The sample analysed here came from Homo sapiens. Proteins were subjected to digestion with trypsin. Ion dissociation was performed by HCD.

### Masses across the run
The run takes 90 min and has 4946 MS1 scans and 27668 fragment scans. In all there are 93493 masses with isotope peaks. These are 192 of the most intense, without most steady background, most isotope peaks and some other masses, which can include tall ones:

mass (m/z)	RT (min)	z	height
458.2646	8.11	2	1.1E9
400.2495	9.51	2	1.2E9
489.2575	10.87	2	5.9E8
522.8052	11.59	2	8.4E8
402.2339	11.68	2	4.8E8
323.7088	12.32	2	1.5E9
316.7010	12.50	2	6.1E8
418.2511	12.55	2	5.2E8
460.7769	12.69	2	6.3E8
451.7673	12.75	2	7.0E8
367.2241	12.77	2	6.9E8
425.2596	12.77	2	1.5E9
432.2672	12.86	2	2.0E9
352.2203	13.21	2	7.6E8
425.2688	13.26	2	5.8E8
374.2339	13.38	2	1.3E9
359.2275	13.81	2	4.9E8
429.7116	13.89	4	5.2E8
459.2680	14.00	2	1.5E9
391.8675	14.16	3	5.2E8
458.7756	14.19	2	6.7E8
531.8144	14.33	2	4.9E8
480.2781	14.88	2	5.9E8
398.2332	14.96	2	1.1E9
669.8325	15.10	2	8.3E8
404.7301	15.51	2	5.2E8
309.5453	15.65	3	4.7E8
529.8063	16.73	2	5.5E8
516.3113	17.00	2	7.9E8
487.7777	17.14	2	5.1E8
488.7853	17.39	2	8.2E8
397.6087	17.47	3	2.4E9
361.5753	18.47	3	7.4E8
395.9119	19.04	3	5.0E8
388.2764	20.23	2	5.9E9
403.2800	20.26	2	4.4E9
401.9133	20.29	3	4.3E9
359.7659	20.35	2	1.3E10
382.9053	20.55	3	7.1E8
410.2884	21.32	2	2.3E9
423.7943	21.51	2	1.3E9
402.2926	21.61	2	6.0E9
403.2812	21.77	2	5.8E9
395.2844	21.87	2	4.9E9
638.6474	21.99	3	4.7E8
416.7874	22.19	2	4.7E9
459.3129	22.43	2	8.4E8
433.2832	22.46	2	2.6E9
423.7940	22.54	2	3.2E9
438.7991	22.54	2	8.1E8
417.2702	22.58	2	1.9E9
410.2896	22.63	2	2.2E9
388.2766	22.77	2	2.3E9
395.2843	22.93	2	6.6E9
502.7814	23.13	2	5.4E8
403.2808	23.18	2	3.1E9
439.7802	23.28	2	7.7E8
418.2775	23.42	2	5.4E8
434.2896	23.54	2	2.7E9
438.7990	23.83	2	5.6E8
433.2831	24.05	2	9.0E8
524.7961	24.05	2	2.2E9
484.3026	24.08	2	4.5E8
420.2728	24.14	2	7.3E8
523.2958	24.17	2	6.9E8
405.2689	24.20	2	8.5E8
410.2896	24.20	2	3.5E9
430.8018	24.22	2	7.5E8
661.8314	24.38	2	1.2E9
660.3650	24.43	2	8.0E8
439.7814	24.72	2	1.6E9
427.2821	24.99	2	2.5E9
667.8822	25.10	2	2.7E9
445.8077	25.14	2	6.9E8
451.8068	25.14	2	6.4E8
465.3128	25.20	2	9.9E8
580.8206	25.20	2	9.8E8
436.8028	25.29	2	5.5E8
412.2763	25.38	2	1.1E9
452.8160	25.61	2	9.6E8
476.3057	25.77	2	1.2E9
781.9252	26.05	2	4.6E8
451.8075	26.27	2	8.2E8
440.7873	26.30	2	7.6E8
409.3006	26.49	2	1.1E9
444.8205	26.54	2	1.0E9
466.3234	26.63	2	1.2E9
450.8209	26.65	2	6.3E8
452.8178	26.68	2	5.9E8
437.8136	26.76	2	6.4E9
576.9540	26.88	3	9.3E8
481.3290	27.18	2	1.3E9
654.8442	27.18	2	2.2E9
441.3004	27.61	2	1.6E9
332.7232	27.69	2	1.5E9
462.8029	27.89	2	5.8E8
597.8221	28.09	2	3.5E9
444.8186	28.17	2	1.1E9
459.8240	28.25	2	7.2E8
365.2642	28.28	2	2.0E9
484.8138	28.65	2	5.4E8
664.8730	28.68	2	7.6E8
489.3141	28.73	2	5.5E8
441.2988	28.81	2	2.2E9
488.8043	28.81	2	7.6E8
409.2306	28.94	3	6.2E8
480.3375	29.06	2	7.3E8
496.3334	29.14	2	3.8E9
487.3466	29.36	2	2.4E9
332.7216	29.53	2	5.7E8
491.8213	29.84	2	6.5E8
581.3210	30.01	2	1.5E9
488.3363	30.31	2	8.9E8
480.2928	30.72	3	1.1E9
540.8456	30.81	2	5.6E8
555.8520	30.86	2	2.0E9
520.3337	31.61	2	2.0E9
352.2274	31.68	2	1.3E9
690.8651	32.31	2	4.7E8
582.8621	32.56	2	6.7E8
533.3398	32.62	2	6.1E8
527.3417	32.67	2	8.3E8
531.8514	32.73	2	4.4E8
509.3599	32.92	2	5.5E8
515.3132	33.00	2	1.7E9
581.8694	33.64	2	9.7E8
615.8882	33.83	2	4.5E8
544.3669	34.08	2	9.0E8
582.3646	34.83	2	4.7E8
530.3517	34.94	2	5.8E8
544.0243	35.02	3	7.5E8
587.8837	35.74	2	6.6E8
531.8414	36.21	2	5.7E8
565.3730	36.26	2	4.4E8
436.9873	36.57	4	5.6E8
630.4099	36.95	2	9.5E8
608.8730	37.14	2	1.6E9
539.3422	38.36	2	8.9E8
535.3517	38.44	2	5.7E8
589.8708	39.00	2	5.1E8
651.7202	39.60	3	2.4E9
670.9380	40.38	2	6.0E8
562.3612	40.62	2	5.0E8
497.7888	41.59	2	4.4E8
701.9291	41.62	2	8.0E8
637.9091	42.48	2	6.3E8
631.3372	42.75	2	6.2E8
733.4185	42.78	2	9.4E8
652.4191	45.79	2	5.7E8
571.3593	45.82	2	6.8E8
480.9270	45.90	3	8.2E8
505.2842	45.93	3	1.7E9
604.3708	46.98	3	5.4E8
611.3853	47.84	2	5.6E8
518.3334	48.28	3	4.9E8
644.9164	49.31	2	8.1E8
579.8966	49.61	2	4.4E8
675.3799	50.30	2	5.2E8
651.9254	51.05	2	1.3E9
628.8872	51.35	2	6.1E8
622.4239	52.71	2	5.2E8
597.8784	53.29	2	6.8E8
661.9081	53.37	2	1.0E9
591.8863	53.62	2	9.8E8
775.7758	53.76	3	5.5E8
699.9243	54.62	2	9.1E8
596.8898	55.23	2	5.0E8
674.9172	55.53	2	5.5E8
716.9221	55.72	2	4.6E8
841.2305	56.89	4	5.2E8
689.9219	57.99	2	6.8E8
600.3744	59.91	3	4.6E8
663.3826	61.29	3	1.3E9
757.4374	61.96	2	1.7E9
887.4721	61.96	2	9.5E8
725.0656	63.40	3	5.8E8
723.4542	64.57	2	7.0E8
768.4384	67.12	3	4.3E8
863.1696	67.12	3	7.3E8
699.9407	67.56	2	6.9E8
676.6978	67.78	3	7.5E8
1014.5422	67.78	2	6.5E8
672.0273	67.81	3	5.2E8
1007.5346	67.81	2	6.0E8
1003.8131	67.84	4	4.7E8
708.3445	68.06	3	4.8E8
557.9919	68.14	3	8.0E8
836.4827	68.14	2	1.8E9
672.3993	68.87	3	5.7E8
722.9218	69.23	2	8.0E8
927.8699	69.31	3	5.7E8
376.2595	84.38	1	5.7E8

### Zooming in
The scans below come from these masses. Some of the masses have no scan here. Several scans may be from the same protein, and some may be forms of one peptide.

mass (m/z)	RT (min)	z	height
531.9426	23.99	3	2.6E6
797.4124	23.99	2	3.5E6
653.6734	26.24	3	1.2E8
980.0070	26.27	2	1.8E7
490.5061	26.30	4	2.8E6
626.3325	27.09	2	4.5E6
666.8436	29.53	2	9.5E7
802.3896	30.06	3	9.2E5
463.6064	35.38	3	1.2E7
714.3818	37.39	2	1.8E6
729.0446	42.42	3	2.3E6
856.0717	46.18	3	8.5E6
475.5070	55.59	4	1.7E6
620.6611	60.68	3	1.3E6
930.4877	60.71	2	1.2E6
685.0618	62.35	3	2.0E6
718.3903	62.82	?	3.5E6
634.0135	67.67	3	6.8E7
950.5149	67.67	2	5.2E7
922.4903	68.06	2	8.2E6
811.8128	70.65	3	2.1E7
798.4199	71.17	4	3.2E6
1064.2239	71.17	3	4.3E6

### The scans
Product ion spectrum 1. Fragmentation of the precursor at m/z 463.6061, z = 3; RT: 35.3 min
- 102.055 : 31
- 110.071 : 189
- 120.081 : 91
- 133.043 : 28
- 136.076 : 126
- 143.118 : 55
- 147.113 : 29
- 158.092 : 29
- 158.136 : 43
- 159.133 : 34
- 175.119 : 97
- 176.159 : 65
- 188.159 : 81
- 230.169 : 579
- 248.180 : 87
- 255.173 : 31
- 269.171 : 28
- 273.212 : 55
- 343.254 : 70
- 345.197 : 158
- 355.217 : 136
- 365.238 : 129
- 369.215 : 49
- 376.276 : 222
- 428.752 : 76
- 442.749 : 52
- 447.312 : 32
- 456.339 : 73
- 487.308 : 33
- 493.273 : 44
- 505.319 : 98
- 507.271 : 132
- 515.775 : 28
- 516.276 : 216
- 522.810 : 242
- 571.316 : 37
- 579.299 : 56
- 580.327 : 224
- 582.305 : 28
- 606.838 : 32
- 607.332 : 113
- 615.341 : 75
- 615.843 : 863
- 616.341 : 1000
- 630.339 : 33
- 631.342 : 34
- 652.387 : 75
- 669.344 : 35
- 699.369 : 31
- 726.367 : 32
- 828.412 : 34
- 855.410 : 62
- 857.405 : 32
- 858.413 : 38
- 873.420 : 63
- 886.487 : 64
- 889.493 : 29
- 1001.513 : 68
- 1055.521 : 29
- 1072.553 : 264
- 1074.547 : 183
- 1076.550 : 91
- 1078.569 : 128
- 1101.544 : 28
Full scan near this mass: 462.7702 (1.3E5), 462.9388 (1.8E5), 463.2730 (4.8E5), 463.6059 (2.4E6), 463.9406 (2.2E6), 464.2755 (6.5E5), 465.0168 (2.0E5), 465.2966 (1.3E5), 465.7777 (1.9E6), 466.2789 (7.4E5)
First choice: [+229.1629]-DVHRFEK[+229.1629]
Conf.: 0.90
From: Ras-related GTP-binding protein A (RRAGA, Q7L523)
Interpreted peaks: 376.276 = y1 +K[+229.1629] | 505.319 = y2 +E | 652.387 = y3 +F | 522.810 = y6^2 +VHR | 345.197 = b1 +[+229.1629]-D | 369.215 = b4^2 +VHR | 442.749 = b5^2 +F | 507.271 = b6^2 +E | 487.308 = y2-H2O | 102.055 = immonium E | 110.071 = immonium H | 120.081 = immonium F | 230.169 = whole tag

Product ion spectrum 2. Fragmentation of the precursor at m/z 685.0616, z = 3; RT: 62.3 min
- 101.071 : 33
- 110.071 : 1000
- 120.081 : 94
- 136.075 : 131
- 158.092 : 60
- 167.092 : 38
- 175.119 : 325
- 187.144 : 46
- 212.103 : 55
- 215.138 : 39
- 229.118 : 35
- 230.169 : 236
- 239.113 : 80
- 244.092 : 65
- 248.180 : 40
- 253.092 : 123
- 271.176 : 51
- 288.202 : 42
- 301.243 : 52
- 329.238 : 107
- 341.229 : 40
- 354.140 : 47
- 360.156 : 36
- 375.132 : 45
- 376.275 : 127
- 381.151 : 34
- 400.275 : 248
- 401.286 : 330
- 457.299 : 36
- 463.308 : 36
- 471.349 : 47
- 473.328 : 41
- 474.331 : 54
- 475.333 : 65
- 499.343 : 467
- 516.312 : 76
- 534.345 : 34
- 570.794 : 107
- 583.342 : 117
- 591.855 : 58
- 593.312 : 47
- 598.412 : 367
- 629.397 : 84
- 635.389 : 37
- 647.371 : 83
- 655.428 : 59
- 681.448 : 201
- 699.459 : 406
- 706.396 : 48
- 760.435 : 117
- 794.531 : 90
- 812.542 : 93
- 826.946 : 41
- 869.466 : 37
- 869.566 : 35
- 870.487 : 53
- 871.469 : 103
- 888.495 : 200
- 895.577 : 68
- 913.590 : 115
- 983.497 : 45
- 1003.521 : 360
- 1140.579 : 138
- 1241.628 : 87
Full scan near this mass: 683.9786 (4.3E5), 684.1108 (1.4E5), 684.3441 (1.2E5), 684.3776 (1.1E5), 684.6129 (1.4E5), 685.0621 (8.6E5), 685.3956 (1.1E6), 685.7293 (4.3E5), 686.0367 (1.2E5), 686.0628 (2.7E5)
First choice: [+229.1629]-VAVVTLTHDQMIDLLR
Conf.: 0.99
From: Signal-induced proliferation-associated 1-like protein 3 (SIPA1L3, O60292)
Interpreted peaks: 175.119 = y1 +R | 288.202 = y2 +L | 401.286 = y3 +L | 516.312 = y4 +D | 629.397 = y5 +I | 760.435 = y6 +M | 888.495 = y7 +Q | 1003.521 = y8 +D | 1140.579 = y9 +H | 570.794 = y9^2 | 1241.628 = y10 +T | 329.238 = b1 +[+229.1629]-V | 400.275 = b2 +A | 499.343 = b3 +V | 598.412 = b4 +V | 699.459 = b5 +T | 812.542 = b6 +L | 913.590 = b7 +T | 583.342 = b9^2 +HD | 647.371 = b10^2 +Q | 826.946 = b13^2 +MID | 158.092 = y1-NH3 | 271.176 = y2-NH3 | 870.487 = y7-H2O | 871.469 = y7-NH3 | 681.448 = b5-H2O | 794.531 = b6-H2O | 895.577 = b7-H2O | 301.243 = a1 | 471.349 = a3 | 187.144 = internal TL-CO | 215.138 = internal TL | 229.118 = internal ID | 239.113 = internal TH | 244.092 = internal DQ | 253.092 = internal HD | 354.140 = internal THD | 360.156 = internal MID | 375.132 = internal DQM | 381.151 = internal HDQ | 101.071 = immonium Q | 110.071 = immonium H | 230.169 = whole tag

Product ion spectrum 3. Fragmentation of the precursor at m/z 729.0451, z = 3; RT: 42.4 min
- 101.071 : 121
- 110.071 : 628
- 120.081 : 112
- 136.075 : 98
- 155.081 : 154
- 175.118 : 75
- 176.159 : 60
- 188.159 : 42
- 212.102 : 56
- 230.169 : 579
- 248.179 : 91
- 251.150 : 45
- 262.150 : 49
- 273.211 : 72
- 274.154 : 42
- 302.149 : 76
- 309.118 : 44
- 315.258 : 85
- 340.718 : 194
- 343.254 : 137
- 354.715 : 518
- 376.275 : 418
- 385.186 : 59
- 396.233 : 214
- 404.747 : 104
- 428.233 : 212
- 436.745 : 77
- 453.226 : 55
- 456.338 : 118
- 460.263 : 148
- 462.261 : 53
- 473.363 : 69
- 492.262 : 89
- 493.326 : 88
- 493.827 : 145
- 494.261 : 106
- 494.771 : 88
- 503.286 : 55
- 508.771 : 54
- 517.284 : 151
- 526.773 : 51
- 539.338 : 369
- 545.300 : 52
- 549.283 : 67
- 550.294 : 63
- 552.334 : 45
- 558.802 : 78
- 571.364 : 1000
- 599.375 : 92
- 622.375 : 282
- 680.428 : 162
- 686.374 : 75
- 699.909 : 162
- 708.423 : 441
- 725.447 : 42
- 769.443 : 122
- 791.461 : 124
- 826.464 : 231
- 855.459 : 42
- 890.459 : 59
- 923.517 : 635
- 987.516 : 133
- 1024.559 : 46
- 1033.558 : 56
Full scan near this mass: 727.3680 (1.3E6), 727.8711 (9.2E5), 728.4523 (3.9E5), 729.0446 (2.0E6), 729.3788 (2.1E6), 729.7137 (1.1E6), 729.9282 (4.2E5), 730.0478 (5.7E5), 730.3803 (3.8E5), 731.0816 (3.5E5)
First choice: [+229.1629]-LLDHM[+15.9949]QNTPGFM[+15.9949]YK[+229.1629]
Conf.: 0.99
From: ATP-dependent RNA helicase DDX18 (DDX18, Q9NVP1)
Interpreted peaks: 376.275 = y1 +K[+229.1629] | 539.338 = y2 +Y | 686.374 = y3 +M[+15.9949] | 890.459 = y5 +GF | 987.516 = y6 +P | 494.261 = y6^2 | 343.254 = b1 +[+229.1629]-L | 456.338 = b2 +L | 571.364 = b3 +D | 708.423 = b4 +H | 354.715 = b4^2 | 855.459 = b5 +M[+15.9949] | 428.233 = b5^2 | 492.262 = b6^2 +Q | 549.283 = b7^2 +N | 622.375 = y3-CH4SO | 769.443 = y4-CH4SO | 826.464 = y5-CH4SO | 923.517 = y6-CH4SO | 462.261 = y6-CH4SO^2 | 1024.559 = y7-CH4SO | 791.461 = b5-CH4SO | 1033.558 = b7-CH4SO | 315.258 = a1 | 680.428 = a4 | 155.081 = internal PG | 302.149 = internal PGF | 101.071 = immonium Q | 110.071 = immonium H | 120.081 = immonium F | 136.075 = immonium Y | 230.169 = whole tag

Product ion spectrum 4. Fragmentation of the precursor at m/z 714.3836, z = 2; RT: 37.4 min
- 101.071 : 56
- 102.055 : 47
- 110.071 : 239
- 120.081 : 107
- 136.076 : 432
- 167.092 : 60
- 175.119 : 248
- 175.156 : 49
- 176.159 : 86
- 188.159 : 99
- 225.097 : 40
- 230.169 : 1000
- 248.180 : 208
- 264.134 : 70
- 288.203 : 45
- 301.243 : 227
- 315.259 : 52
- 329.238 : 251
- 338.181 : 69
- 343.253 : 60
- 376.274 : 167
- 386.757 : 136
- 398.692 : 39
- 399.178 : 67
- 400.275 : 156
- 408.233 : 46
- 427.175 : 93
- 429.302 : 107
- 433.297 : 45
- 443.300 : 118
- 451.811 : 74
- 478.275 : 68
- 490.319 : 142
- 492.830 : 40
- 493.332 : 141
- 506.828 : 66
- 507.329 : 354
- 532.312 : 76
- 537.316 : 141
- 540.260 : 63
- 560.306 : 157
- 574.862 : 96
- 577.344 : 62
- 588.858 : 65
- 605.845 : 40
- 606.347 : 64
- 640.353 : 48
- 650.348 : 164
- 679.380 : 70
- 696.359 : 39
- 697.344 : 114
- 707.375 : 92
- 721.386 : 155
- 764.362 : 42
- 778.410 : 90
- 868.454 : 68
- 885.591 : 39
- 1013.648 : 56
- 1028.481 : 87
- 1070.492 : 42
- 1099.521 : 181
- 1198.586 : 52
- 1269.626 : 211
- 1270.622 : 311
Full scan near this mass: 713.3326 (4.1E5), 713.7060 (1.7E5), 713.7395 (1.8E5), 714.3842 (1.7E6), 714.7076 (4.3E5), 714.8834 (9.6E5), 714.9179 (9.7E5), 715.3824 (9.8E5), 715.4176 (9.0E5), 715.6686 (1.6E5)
First choice: [+229.1629]-VAC[+57.0215]FAC[+57.0215]GGK[+229.1629]
Conf.: 0.99
From: Baculoviral IAP repeat-containing protein 2 (BIRC2, Q13490) (or a close relative)
Interpreted peaks: 376.274 = y1 +K[+229.1629] | 433.297 = y2 +G | 490.319 = y3 +G | 650.348 = y4 +C[+57.0215] | 721.386 = y5 +A | 868.454 = y6 +F | 1028.481 = y7 +C[+57.0215] | 1099.521 = y8 +A | 329.238 = b1 +[+229.1629]-V | 400.275 = b2 +A | 560.306 = b3 +C[+57.0215] | 707.375 = b4 +F | 778.410 = b5 +A | 301.243 = a1 | 532.312 = a3 | 679.380 = a4 | 120.081 = immonium F | 230.169 = whole tag

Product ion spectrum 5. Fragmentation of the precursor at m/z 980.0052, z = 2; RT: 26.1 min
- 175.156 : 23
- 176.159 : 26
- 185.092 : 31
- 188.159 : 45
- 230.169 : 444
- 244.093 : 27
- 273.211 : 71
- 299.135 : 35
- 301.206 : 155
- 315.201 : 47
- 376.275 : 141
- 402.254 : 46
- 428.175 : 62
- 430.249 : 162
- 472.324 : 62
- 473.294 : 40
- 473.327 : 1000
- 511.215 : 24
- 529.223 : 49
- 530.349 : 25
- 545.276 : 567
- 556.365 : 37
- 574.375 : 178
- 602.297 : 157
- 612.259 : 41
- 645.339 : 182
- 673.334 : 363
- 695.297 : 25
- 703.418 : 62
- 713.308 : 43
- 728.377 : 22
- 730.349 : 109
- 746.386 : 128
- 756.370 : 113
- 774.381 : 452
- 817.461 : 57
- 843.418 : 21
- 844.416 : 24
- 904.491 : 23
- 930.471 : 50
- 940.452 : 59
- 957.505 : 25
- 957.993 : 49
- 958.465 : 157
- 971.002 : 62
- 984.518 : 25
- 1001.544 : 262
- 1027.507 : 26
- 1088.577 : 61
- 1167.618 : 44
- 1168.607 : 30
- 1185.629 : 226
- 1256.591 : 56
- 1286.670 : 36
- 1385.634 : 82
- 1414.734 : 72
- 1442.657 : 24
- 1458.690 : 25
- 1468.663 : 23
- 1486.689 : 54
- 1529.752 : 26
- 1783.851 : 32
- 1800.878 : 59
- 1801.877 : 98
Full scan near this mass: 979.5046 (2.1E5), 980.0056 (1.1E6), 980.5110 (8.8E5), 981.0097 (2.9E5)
First choice: [+229.1629]-AEDGATPSPSNETPK[+229.1629]
Conf.: 0.99
From: Myristoylated alanine-rich C-kinase substrate (MARCKS, P29966)
Interpreted peaks: 376.275 = y1 +K[+229.1629] | 473.327 = y2 +P | 574.375 = y3 +T | 703.418 = y4 +E | 817.461 = y5 +N | 904.491 = y6 +S | 1001.544 = y7 +P | 1088.577 = y8 +S | 1185.629 = y9 +P | 1286.670 = y10 +T | 1414.734 = y12 +GA | 1529.752 = y13 +D | 301.206 = b1 +[+229.1629]-A | 430.249 = b2 +E | 545.276 = b3 +D | 602.297 = b4 +G | 673.334 = b5 +A | 774.381 = b6 +T | 958.465 = b8 +PS | 1256.591 = b11 +PSN | 1385.634 = b12 +E | 1486.689 = b13 +T | 556.365 = y3-H2O | 984.518 = y7-NH3 | 1167.618 = y9-H2O | 1168.607 = y9-NH3 | 756.370 = b6-H2O | 940.452 = b8-H2O | 1468.663 = b13-H2O | 273.211 = a1 | 402.254 = a2 | 645.339 = a5 | 746.386 = a6 | 930.471 = a8 | 1458.690 = a13 | 971.002 = prec-H2O^2 | 185.092 = internal PS | 244.093 = internal NE | 299.135 = internal PSN | 428.175 = internal PSNE | 529.223 = internal PSNET | 612.259 = internal PSPSNE | 230.169 = whole tag

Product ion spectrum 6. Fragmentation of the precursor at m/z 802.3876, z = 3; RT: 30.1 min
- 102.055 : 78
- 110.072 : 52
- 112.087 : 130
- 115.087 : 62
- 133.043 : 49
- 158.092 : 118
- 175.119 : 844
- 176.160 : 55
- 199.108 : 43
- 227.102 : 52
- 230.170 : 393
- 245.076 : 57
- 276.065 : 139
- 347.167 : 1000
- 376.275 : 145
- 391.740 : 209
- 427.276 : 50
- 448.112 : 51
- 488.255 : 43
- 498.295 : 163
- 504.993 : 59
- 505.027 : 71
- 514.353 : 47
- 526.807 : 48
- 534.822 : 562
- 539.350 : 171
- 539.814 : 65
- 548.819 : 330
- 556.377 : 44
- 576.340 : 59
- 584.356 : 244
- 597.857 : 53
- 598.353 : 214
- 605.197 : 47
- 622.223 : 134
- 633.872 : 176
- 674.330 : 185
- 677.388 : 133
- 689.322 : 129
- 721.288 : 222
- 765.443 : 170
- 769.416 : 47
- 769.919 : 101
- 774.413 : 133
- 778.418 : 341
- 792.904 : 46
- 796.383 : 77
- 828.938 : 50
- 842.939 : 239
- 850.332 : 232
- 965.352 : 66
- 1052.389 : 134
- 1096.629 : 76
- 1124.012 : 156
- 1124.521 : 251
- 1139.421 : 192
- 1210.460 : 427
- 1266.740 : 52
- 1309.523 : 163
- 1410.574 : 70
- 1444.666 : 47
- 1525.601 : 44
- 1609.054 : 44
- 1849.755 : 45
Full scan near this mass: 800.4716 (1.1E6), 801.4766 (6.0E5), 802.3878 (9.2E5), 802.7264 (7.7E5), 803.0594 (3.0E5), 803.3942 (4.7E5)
First choice: [+229.1629]-AVRPEVNTVASSDEVC[+57.0215]DGDR
Conf.: 0.99
From: Lysine-specific demethylase PHF2 (PHF2, O75151)
Interpreted peaks: 175.119 = y1 +R | 347.167 = y3 +GD | 622.223 = y5 +C[+57.0215]D | 721.288 = y6 +V | 850.332 = y7 +E | 965.352 = y8 +D | 1052.389 = y9 +S | 1139.421 = y10 +S | 1210.460 = y11 +A | 1309.523 = y12 +V | 1410.574 = y13 +T | 556.377 = b3 +[+229.1629]-AVR | 391.740 = b5^2 +PE | 498.295 = b7^2 +VN | 1096.629 = b8 +T | 548.819 = b8^2 | 598.353 = b9^2 +V | 1266.740 = b10 +A | 633.872 = b10^2 | 677.388 = b11^2 +S | 778.418 = b13^2 +SD | 842.939 = b14^2 +E | 158.092 = y1-NH3 | 605.197 = y5-NH3 | 539.350 = b3-NH3 | 765.443 = b5-NH3 | 539.814 = b8-H2O^2 | 769.416 = b13-H2O^2 | 796.383 = prec-H2O^3 | 199.108 = internal PE-CO | 227.102 = internal PE | 245.076 = internal DE | 276.065 = internal C[+57.0215]D | 448.112 = internal C[+57.0215]DGD | 102.055 = immonium E | 112.087 = immonium R-NH3 | 133.043 = immonium C(cam) | 230.170 = whole tag

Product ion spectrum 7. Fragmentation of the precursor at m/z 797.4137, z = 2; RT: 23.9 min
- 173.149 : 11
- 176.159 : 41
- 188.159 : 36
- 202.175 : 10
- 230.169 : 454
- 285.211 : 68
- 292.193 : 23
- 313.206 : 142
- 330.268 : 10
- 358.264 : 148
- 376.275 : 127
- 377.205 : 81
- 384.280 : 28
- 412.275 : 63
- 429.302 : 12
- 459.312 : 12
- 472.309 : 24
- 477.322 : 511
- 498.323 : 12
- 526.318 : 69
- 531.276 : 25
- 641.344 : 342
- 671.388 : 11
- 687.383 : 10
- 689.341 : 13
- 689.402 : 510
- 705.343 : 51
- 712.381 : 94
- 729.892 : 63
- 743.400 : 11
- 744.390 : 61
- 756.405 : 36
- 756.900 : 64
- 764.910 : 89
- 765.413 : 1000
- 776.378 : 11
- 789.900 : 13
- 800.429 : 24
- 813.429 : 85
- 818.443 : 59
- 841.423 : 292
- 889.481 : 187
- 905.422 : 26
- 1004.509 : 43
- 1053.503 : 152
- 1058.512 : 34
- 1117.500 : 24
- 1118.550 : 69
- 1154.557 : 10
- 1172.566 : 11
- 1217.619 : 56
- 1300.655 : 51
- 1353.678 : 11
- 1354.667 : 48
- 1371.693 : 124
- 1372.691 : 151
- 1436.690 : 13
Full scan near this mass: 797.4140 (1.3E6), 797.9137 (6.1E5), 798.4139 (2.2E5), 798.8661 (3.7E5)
First choice: [+229.1629]-M[+15.9949]VNDAEPDTK[+229.1629]
Conf.: 0.99
From: ATP-dependent RNA helicase DDX18 (DDX18, Q9NVP1)
Interpreted peaks: 376.275 = y1 +K[+229.1629] | 477.322 = y2 +T | 689.402 = y4 +PD | 818.443 = y5 +E | 889.481 = y6 +A | 1004.509 = y7 +D | 1118.550 = y8 +N | 1217.619 = y9 +V | 377.205 = b1 +[+229.1629]-M[+15.9949] | 705.343 = b4 +VND | 776.378 = b5 +A | 905.422 = b6 +E | 1117.500 = b8 +PD | 358.264 = y1-H2O | 459.312 = y2-H2O | 671.388 = y4-H2O | 800.429 = y5-H2O | 412.275 = b2-CH4SO | 526.318 = b3-CH4SO | 641.344 = b4-CH4SO | 712.381 = b5-CH4SO | 841.423 = b6-CH4SO | 1053.503 = b8-CH4SO | 1154.557 = b9-CH4SO | 765.413 = prec-CH4SO^2 | 230.169 = whole tag

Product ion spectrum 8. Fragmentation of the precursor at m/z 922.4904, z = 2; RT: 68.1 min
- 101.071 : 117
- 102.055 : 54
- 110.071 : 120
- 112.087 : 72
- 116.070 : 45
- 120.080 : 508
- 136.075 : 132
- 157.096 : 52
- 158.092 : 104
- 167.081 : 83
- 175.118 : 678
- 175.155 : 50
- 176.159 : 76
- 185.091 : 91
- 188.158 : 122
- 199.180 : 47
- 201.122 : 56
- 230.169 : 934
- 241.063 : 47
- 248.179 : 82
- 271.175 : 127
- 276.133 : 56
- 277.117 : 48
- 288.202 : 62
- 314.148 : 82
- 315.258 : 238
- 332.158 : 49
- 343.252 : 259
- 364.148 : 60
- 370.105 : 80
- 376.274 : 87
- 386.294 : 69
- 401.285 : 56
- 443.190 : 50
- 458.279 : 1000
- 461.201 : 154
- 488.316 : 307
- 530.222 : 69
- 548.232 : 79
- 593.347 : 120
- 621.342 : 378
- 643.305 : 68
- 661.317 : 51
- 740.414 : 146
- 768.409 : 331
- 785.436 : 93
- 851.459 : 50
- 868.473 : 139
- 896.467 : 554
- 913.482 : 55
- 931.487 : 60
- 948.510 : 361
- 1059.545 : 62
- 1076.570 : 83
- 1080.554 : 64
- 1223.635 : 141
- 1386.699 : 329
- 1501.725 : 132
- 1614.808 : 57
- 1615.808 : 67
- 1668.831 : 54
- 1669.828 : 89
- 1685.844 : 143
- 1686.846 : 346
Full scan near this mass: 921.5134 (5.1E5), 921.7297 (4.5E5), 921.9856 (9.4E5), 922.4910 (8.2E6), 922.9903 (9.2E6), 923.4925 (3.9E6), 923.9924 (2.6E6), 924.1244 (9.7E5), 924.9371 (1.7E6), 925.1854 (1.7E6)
First choice: [+229.1629]-LDYFQPSFESLIR
Conf.: 0.99
From: Bridging integrator 3 (BIN3, Q9NQY0)
Interpreted peaks: 175.118 = y1 +R | 288.202 = y2 +I | 401.285 = y3 +L | 488.316 = y4 +S | 851.459 = y7 +SFE | 948.510 = y8 +P | 1076.570 = y9 +Q | 1223.635 = y10 +F | 1386.699 = y11 +Y | 1501.725 = y12 +D | 343.252 = b1 +[+229.1629]-L | 458.279 = b2 +D | 621.342 = b3 +Y | 768.409 = b4 +F | 896.467 = b5 +Q | 1080.554 = b7 +PS | 158.092 = y1-NH3 | 271.175 = y2-NH3 | 931.487 = y8-NH3 | 1059.545 = y9-NH3 | 315.258 = a1 | 593.347 = a3 | 740.414 = a4 | 868.473 = a5 | 913.482 = prec-H2O^2 | 157.096 = internal PS-CO | 167.081 = internal PS-H2O | 185.091 = internal PS | 201.122 = internal SL | 276.133 = internal FQ | 277.117 = internal FE | 314.148 = internal PSF-H2O | 332.158 = internal PSF | 364.148 = internal SFE | 461.201 = internal PSFE | 548.232 = internal PSFES | 661.317 = internal PSFESL | 101.071 = immonium Q | 102.055 = immonium E | 112.087 = immonium R-NH3 | 120.080 = immonium F | 136.075 = immonium Y | 230.169 = whole tag

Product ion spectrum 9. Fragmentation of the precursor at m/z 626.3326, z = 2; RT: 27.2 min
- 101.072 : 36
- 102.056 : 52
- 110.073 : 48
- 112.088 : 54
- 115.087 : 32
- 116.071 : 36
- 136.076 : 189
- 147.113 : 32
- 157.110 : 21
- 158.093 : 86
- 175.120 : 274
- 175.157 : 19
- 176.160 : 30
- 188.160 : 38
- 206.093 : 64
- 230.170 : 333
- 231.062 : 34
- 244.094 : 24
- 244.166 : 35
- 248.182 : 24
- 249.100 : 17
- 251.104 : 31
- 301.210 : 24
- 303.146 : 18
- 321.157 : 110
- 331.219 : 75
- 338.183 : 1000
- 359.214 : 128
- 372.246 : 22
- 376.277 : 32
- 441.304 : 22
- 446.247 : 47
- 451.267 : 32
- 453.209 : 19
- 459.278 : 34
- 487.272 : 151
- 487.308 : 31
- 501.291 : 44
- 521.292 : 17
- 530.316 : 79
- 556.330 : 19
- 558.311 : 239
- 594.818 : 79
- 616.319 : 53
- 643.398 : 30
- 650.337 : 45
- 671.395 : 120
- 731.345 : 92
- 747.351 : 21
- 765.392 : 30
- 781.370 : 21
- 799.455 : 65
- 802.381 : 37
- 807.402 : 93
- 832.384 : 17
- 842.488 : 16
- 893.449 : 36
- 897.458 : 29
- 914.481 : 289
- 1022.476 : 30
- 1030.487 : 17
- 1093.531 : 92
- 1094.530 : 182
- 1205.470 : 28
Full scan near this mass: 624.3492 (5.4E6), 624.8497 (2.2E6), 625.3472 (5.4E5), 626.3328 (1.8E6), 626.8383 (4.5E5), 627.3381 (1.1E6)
First choice: [+229.1629]-EQALQDYR
Conf.: 0.99
From: Bridging integrator 3 (BIN3, Q9NQY0)
Interpreted peaks: 175.120 = y1 +R | 338.183 = y2 +Y | 453.209 = y3 +D | 765.392 = y6 +ALQ | 893.449 = y7 +Q | 359.214 = b1 +[+229.1629]-E | 487.272 = b2 +Q | 558.311 = b3 +A | 671.395 = b4 +L | 799.455 = b5 +Q | 914.481 = b6 +D | 157.110 = y1-H2O | 158.093 = y1-NH3 | 321.157 = y2-NH3 | 897.458 = b6-NH3 | 331.219 = a1 | 459.278 = a2 | 530.316 = a3 | 643.398 = a4 | 244.094 = internal QD | 101.072 = immonium Q | 102.056 = immonium E | 112.088 = immonium R-NH3 | 136.076 = immonium Y | 230.170 = whole tag

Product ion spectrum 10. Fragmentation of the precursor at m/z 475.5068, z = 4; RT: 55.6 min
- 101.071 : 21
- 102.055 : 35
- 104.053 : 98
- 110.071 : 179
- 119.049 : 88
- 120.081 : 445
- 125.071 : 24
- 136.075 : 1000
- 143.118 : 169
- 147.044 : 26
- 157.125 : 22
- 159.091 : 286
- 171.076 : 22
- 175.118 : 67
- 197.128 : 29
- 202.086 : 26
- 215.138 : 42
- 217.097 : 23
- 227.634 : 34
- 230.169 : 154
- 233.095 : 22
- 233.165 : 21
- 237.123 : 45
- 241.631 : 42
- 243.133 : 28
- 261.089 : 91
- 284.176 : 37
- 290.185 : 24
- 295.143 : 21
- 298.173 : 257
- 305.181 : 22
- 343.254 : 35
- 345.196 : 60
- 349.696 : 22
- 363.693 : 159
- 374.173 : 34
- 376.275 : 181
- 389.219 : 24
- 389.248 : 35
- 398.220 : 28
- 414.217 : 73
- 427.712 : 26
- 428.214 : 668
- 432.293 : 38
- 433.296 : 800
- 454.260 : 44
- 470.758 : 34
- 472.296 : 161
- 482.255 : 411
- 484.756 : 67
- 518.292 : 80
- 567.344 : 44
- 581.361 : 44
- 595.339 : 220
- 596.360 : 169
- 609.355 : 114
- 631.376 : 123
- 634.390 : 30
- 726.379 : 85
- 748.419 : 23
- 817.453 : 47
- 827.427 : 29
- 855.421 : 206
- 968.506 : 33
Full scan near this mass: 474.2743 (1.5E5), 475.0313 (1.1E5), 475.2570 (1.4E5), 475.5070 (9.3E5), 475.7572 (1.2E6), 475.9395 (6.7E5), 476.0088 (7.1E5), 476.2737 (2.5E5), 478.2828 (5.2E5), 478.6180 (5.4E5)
First choice: [+229.1629]-DHIMEIFSTYGK[+229.1629]
Conf.: 0.99
From: RNA-binding protein with serine-rich domain 1 (RNPS1, Q15287)
Interpreted peaks: 376.275 = y1 +K[+229.1629] | 433.296 = y2 +G | 596.360 = y3 +Y | 345.196 = b1 +[+229.1629]-D | 482.255 = b2 +H | 241.631 = b2^2 | 595.339 = b3 +I | 298.173 = b3^2 | 726.379 = b4 +M | 363.693 = b4^2 | 855.421 = b5 +E | 428.214 = b5^2 | 968.506 = b6 +I | 484.756 = b6^2 | 454.260 = a2 | 567.344 = a3 | 827.427 = a5 | 215.138 = internal EI-CO | 233.095 = internal ME-CO | 243.133 = internal EI | 261.089 = internal ME | 374.173 = internal IME | 102.055 = immonium E | 104.053 = immonium M | 110.071 = immonium H | 120.081 = immonium F | 136.075 = immonium Y | 230.169 = whole tag

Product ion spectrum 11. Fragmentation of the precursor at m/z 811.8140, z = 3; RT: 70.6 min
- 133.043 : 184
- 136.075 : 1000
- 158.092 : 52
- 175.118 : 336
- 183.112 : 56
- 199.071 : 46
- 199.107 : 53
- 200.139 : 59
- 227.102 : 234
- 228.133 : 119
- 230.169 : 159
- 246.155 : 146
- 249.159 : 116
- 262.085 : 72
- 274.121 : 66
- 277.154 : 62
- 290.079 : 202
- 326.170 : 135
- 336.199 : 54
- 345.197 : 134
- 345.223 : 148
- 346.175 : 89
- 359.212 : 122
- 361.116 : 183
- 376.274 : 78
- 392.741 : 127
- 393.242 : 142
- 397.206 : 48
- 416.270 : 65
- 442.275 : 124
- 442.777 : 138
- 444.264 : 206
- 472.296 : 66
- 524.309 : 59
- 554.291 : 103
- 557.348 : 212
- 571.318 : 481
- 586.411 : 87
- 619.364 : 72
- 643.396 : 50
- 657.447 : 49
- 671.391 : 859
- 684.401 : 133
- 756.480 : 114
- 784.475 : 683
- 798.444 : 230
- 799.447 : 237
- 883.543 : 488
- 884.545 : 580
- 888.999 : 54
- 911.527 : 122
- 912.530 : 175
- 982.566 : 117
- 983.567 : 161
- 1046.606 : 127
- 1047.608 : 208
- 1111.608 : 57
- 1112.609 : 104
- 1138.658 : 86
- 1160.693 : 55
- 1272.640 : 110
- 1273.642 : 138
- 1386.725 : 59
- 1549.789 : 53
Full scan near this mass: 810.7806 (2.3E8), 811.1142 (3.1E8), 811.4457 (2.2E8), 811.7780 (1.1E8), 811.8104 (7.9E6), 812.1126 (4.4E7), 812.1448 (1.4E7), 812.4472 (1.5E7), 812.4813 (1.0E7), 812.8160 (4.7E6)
First choice: unidentified

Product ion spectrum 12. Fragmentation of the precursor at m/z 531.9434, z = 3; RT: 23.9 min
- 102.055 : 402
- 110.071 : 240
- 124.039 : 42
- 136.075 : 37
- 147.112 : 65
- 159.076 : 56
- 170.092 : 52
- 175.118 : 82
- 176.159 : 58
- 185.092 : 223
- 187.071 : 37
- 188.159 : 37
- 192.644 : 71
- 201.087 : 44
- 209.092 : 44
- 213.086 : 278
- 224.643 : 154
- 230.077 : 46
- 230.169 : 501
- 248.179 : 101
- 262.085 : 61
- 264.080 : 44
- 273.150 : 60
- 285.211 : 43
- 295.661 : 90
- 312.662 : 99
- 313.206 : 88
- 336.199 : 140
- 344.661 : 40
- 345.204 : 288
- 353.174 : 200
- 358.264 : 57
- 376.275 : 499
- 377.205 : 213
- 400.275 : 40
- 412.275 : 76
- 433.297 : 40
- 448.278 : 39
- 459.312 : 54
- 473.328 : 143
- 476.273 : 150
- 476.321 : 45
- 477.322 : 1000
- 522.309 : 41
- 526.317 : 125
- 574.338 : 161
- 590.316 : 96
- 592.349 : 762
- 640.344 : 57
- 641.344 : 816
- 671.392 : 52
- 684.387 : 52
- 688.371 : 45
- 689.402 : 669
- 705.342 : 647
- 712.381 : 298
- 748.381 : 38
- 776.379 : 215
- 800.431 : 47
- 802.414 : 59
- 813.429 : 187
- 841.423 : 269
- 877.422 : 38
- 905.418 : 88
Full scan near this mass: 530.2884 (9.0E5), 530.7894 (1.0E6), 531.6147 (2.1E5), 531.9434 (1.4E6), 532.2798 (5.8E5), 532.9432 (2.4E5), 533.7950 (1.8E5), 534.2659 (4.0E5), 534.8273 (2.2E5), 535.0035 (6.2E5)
Same neutral mass as scan 7, at another charge and at about the same time. The peaks in common include that scan's b1, b4, b5, b6, y1, y2 and y4.
First choice: [+229.1629]-M[+15.9949]VNDAEPDTK[+229.1629]
Conf.: 0.99
From: ATP-dependent RNA helicase DDX18 (DDX18, Q9NVP1)
Interpreted peaks: 376.275 = y1 +K[+229.1629] | 477.322 = y2 +T | 592.349 = y3 +D | 689.402 = y4 +P | 345.204 = y4^2 | 377.205 = b1 +[+229.1629]-M[+15.9949] | 476.273 = b2 +V | 590.316 = b3 +N | 705.342 = b4 +D | 776.379 = b5 +A | 905.418 = b6 +E | 358.264 = y1-H2O | 459.312 = y2-H2O | 574.338 = y3-H2O | 671.392 = y4-H2O | 336.199 = y4-H2O^2 | 800.431 = y5-H2O | 412.275 = b2-CH4SO | 526.317 = b3-CH4SO | 641.344 = b4-CH4SO | 712.381 = b5-CH4SO | 841.423 = b6-CH4SO | 448.278 = a2 | 748.381 = a5 | 877.422 = a6 | 159.076 = internal DA-CO | 185.092 = internal PD-CO | 187.071 = internal DA | 201.087 = internal AE | 213.086 = internal PD | 230.077 = internal ND | 102.055 = immonium E | 230.169 = whole tag

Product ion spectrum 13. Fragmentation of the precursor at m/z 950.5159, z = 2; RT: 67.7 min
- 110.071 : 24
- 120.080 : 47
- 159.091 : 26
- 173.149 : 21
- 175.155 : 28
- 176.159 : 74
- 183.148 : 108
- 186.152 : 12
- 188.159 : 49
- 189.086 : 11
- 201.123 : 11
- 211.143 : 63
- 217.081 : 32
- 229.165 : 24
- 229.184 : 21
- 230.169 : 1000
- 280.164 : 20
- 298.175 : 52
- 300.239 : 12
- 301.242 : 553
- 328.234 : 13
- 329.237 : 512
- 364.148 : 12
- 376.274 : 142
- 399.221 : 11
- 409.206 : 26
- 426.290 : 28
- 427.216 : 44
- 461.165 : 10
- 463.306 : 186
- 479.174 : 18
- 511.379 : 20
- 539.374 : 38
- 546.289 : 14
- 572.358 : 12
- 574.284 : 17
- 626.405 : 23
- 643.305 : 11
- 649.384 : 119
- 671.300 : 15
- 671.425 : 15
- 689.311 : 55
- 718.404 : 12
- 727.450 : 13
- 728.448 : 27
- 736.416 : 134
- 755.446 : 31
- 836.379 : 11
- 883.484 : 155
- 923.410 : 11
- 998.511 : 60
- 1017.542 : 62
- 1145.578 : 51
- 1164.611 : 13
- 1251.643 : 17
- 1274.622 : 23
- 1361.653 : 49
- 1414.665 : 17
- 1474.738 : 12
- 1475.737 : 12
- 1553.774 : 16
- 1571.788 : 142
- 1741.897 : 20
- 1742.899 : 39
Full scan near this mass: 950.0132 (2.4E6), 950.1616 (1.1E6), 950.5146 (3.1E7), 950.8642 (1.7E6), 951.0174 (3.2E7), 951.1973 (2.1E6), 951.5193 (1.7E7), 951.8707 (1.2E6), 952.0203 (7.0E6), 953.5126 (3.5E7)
First choice: [+229.1629]-VPLSEFDFSWSK[+229.1629]
Conf.: 0.99
From: ATP-dependent RNA helicase DDX18 (DDX18, Q9NVP1)
Interpreted peaks: 376.274 = y1 +K[+229.1629] | 463.306 = y2 +S | 649.384 = y3 +W | 736.416 = y4 +S | 883.484 = y5 +F | 998.511 = y6 +D | 1145.578 = y7 +F | 1274.622 = y8 +E | 1361.653 = y9 +S | 1474.738 = y10 +L | 1571.788 = y11 +P | 329.237 = b1 +[+229.1629]-V | 426.290 = b2 +P | 539.374 = b3 +L | 626.405 = b4 +S | 755.446 = b5 +E | 1017.542 = b7 +FD | 1164.611 = b8 +F | 1251.643 = b9 +S | 718.404 = y4-H2O | 1553.774 = y11-H2O | 301.242 = a1 | 511.379 = a3 | 727.450 = a5 | 183.148 = internal PL-CO | 189.086 = internal SE-CO | 201.123 = internal LS | 211.143 = internal PL | 217.081 = internal SE | 280.164 = internal PLS-H2O | 298.175 = internal PLS | 364.148 = internal SEF | 427.216 = internal PLSE | 479.174 = internal SEFD | 574.284 = internal PLSEF | 689.311 = internal PLSEFD | 120.080 = immonium F | 159.091 = immonium W | 230.169 = whole tag | 1475.737 = y10 iso1

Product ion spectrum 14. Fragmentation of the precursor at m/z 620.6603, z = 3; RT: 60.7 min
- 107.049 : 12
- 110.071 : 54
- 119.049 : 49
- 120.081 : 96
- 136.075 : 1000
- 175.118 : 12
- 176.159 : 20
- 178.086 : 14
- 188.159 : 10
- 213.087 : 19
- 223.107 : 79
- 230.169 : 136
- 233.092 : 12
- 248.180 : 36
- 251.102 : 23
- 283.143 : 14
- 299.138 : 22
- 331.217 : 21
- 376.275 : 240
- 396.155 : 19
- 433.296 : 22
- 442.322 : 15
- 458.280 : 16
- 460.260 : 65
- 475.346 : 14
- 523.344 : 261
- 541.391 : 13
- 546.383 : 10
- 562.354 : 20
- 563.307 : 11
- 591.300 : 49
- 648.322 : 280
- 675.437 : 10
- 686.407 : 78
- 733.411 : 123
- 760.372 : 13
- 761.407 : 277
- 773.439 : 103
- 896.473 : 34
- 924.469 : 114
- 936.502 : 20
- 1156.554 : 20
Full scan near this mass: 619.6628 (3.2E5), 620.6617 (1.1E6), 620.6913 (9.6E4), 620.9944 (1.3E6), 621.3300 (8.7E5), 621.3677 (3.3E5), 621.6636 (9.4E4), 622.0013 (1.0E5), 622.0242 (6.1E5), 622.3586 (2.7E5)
First choice: [+229.1629]-TEMGLYYSYFK[+229.1629]
Conf.: 0.99
From: Probable C-mannosyltransferase DPY19L2 (DPY19L2, Q6NUT2) (or a close relative)
Interpreted peaks: 376.275 = y1 +K[+229.1629] | 523.344 = y2 +F | 686.407 = y3 +Y | 773.439 = y4 +S | 936.502 = y5 +Y | 331.217 = b1 +[+229.1629]-T | 460.260 = b2 +E | 591.300 = b3 +M | 648.322 = b4 +G | 761.407 = b5 +L | 924.469 = b6 +Y | 1156.554 = b8-H2O | 563.307 = a3 | 733.411 = a5 | 896.473 = a6 | 223.107 = internal YS-CO | 233.092 = internal YS-H2O | 251.102 = internal YS | 120.081 = immonium F | 136.075 = immonium Y | 230.169 = whole tag

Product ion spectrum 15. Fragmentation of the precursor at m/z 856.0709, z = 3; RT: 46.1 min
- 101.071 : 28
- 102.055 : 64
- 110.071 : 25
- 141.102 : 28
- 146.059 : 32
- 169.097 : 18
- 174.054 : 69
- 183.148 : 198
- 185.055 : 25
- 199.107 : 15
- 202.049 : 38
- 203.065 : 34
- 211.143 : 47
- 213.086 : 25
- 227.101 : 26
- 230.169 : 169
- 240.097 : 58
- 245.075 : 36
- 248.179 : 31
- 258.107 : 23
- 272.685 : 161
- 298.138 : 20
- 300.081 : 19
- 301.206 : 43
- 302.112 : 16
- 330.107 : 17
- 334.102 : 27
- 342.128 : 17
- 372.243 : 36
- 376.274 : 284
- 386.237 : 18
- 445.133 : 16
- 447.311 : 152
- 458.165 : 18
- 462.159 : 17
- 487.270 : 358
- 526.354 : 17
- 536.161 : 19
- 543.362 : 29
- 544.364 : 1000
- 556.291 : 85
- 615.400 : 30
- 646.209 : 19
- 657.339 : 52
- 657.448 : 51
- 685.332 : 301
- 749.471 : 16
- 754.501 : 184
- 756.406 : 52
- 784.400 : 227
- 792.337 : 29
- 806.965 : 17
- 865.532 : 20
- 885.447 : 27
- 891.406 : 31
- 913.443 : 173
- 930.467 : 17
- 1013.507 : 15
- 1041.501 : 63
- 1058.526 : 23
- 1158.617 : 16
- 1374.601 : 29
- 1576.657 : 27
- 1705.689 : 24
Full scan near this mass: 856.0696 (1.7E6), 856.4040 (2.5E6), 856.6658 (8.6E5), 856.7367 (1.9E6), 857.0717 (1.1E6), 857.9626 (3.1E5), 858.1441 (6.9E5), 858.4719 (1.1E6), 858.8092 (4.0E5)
First choice: no reliable match

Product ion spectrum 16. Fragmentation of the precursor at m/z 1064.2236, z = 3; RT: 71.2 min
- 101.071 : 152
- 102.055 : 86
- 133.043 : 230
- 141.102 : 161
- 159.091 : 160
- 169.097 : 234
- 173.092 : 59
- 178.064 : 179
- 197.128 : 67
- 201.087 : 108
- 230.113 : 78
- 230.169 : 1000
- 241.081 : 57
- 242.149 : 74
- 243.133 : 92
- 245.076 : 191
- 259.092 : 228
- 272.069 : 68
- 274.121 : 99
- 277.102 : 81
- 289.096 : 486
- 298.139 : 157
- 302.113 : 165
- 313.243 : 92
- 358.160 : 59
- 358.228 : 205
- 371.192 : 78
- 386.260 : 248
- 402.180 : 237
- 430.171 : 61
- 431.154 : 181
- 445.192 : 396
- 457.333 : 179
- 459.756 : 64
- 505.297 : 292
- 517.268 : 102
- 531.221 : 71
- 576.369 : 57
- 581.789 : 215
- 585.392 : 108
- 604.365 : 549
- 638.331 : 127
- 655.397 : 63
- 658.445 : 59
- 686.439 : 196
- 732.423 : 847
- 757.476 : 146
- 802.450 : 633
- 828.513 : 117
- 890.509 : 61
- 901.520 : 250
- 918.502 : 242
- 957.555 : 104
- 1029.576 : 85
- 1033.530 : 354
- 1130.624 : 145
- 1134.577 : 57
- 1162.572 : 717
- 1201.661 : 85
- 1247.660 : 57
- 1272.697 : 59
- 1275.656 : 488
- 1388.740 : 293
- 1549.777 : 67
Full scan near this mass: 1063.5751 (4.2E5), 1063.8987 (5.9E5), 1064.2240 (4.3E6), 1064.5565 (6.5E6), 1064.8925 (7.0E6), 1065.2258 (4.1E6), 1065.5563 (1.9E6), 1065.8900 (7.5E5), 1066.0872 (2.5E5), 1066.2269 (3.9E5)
First choice: [+229.1629]-QFVQWDELLC[+57.0215]QLEAATQVK[+229.1629]PAEE
Conf.: 0.99
From: Dynactin subunit 3 (DCTN3, O75935)
Interpreted peaks: 277.102 = y2 +EE | 445.192 = y4 +PA | 802.450 = y5 +K[+229.1629] | 901.520 = y6 +V | 1029.576 = y7 +Q | 1130.624 = y8 +T | 1201.661 = y9 +A | 1272.697 = y10 +A | 358.228 = b1 +[+229.1629]-Q | 505.297 = b2 +F | 604.365 = b3 +V | 732.423 = b4 +Q | 918.502 = b5 +W | 1033.530 = b6 +D | 1162.572 = b7 +E | 1275.656 = b8 +L | 1388.740 = b9 +L | 259.092 = y2-H2O | 576.369 = a3 | 890.509 = a5 | 1134.577 = a7 | 1247.660 = a8 | 141.102 = internal PA-CO | 169.097 = internal PA | 173.092 = internal AT | 201.087 = internal EA | 230.113 = internal TQ | 242.149 = internal QL | 243.133 = internal EL | 245.076 = internal DE | 274.121 = internal LC[+57.0215] | 289.096 = internal C[+57.0215]Q | 298.139 = internal PAE | 302.113 = internal WD | 358.160 = internal DEL | 371.192 = internal QLE | 402.180 = internal LC[+57.0215]Q | 430.171 = internal QWD | 431.154 = internal WDE | 457.333 = internal VK[+229.1629] | 531.221 = internal C[+57.0215]QLE | 585.392 = internal QVK[+229.1629] | 655.397 = internal K[+229.1629]PAE | 686.439 = internal TQVK[+229.1629] | 101.071 = immonium Q | 102.055 = immonium E | 133.043 = immonium C(cam) | 159.091 = immonium W | 230.169 = whole tag

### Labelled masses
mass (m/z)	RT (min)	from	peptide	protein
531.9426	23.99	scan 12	[+229.1629]-M[+15.9949]VNDAEPDTK[+229.1629]	DDX18
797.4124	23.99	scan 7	[+229.1629]-M[+15.9949]VNDAEPDTK[+229.1629]	DDX18
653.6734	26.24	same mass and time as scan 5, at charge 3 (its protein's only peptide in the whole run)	[+229.1629]-AEDGATPSPSNETPK[+229.1629]	MARCKS (rests on one peptide)
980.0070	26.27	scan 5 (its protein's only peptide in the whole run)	[+229.1629]-AEDGATPSPSNETPK[+229.1629]	MARCKS (rests on one peptide)
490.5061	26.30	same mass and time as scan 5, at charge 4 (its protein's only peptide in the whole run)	[+229.1629]-AEDGATPSPSNETPK[+229.1629]	MARCKS (rests on one peptide)
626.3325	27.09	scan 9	[+229.1629]-EQALQDYR	BIN3
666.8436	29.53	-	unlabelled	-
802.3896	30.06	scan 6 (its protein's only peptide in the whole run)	[+229.1629]-AVRPEVNTVASSDEVC[+57.0215]DGDR	PHF2 (rests on one peptide)
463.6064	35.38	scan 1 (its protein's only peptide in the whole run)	[+229.1629]-DVHRFEK[+229.1629]	RRAGA (rests on one peptide)
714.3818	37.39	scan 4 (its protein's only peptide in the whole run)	[+229.1629]-VAC[+57.0215]FAC[+57.0215]GGK[+229.1629]	BIRC2 (or a close relative) (rests on one peptide)
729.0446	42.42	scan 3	[+229.1629]-LLDHM[+15.9949]QNTPGFM[+15.9949]YK[+229.1629]	DDX18
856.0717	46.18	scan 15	unlabelled	-
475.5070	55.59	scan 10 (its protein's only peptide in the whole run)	[+229.1629]-DHIMEIFSTYGK[+229.1629]	RNPS1 (rests on one peptide)
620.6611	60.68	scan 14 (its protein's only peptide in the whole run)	[+229.1629]-TEMGLYYSYFK[+229.1629]	DPY19L2 (or a close relative) (rests on one peptide)
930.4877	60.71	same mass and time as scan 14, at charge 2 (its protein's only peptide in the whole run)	[+229.1629]-TEMGLYYSYFK[+229.1629]	DPY19L2 (or a close relative) (rests on one peptide)
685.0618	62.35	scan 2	[+229.1629]-VAVVTLTHDQMIDLLR	SIPA1L3
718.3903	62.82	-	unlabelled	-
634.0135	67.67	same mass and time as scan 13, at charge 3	[+229.1629]-VPLSEFDFSWSK[+229.1629]	DDX18
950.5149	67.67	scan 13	[+229.1629]-VPLSEFDFSWSK[+229.1629]	DDX18
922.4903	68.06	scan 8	[+229.1629]-LDYFQPSFESLIR	BIN3
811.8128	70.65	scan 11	unlabelled	-
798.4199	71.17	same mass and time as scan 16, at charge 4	[+229.1629]-QFVQWDELLC[+57.0215]QLEAATQVK[+229.1629]PAEE	DCTN3
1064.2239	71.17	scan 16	[+229.1629]-QFVQWDELLC[+57.0215]QLEAATQVK[+229.1629]PAEE	DCTN3

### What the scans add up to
- Scans 3, 7, 12 and 13: 3 peptides of ATP-dependent RNA helicase DDX18 (DDX18, Q9NVP1). These scans cover residues 117-126, 312-325 and 546-557 of its 670 residues.
- Scans 8 and 9: 2 peptides of Bridging integrator 3 (BIN3, Q9NQY0). These scans cover residues 129-136 and 191-203 of its 253 residues.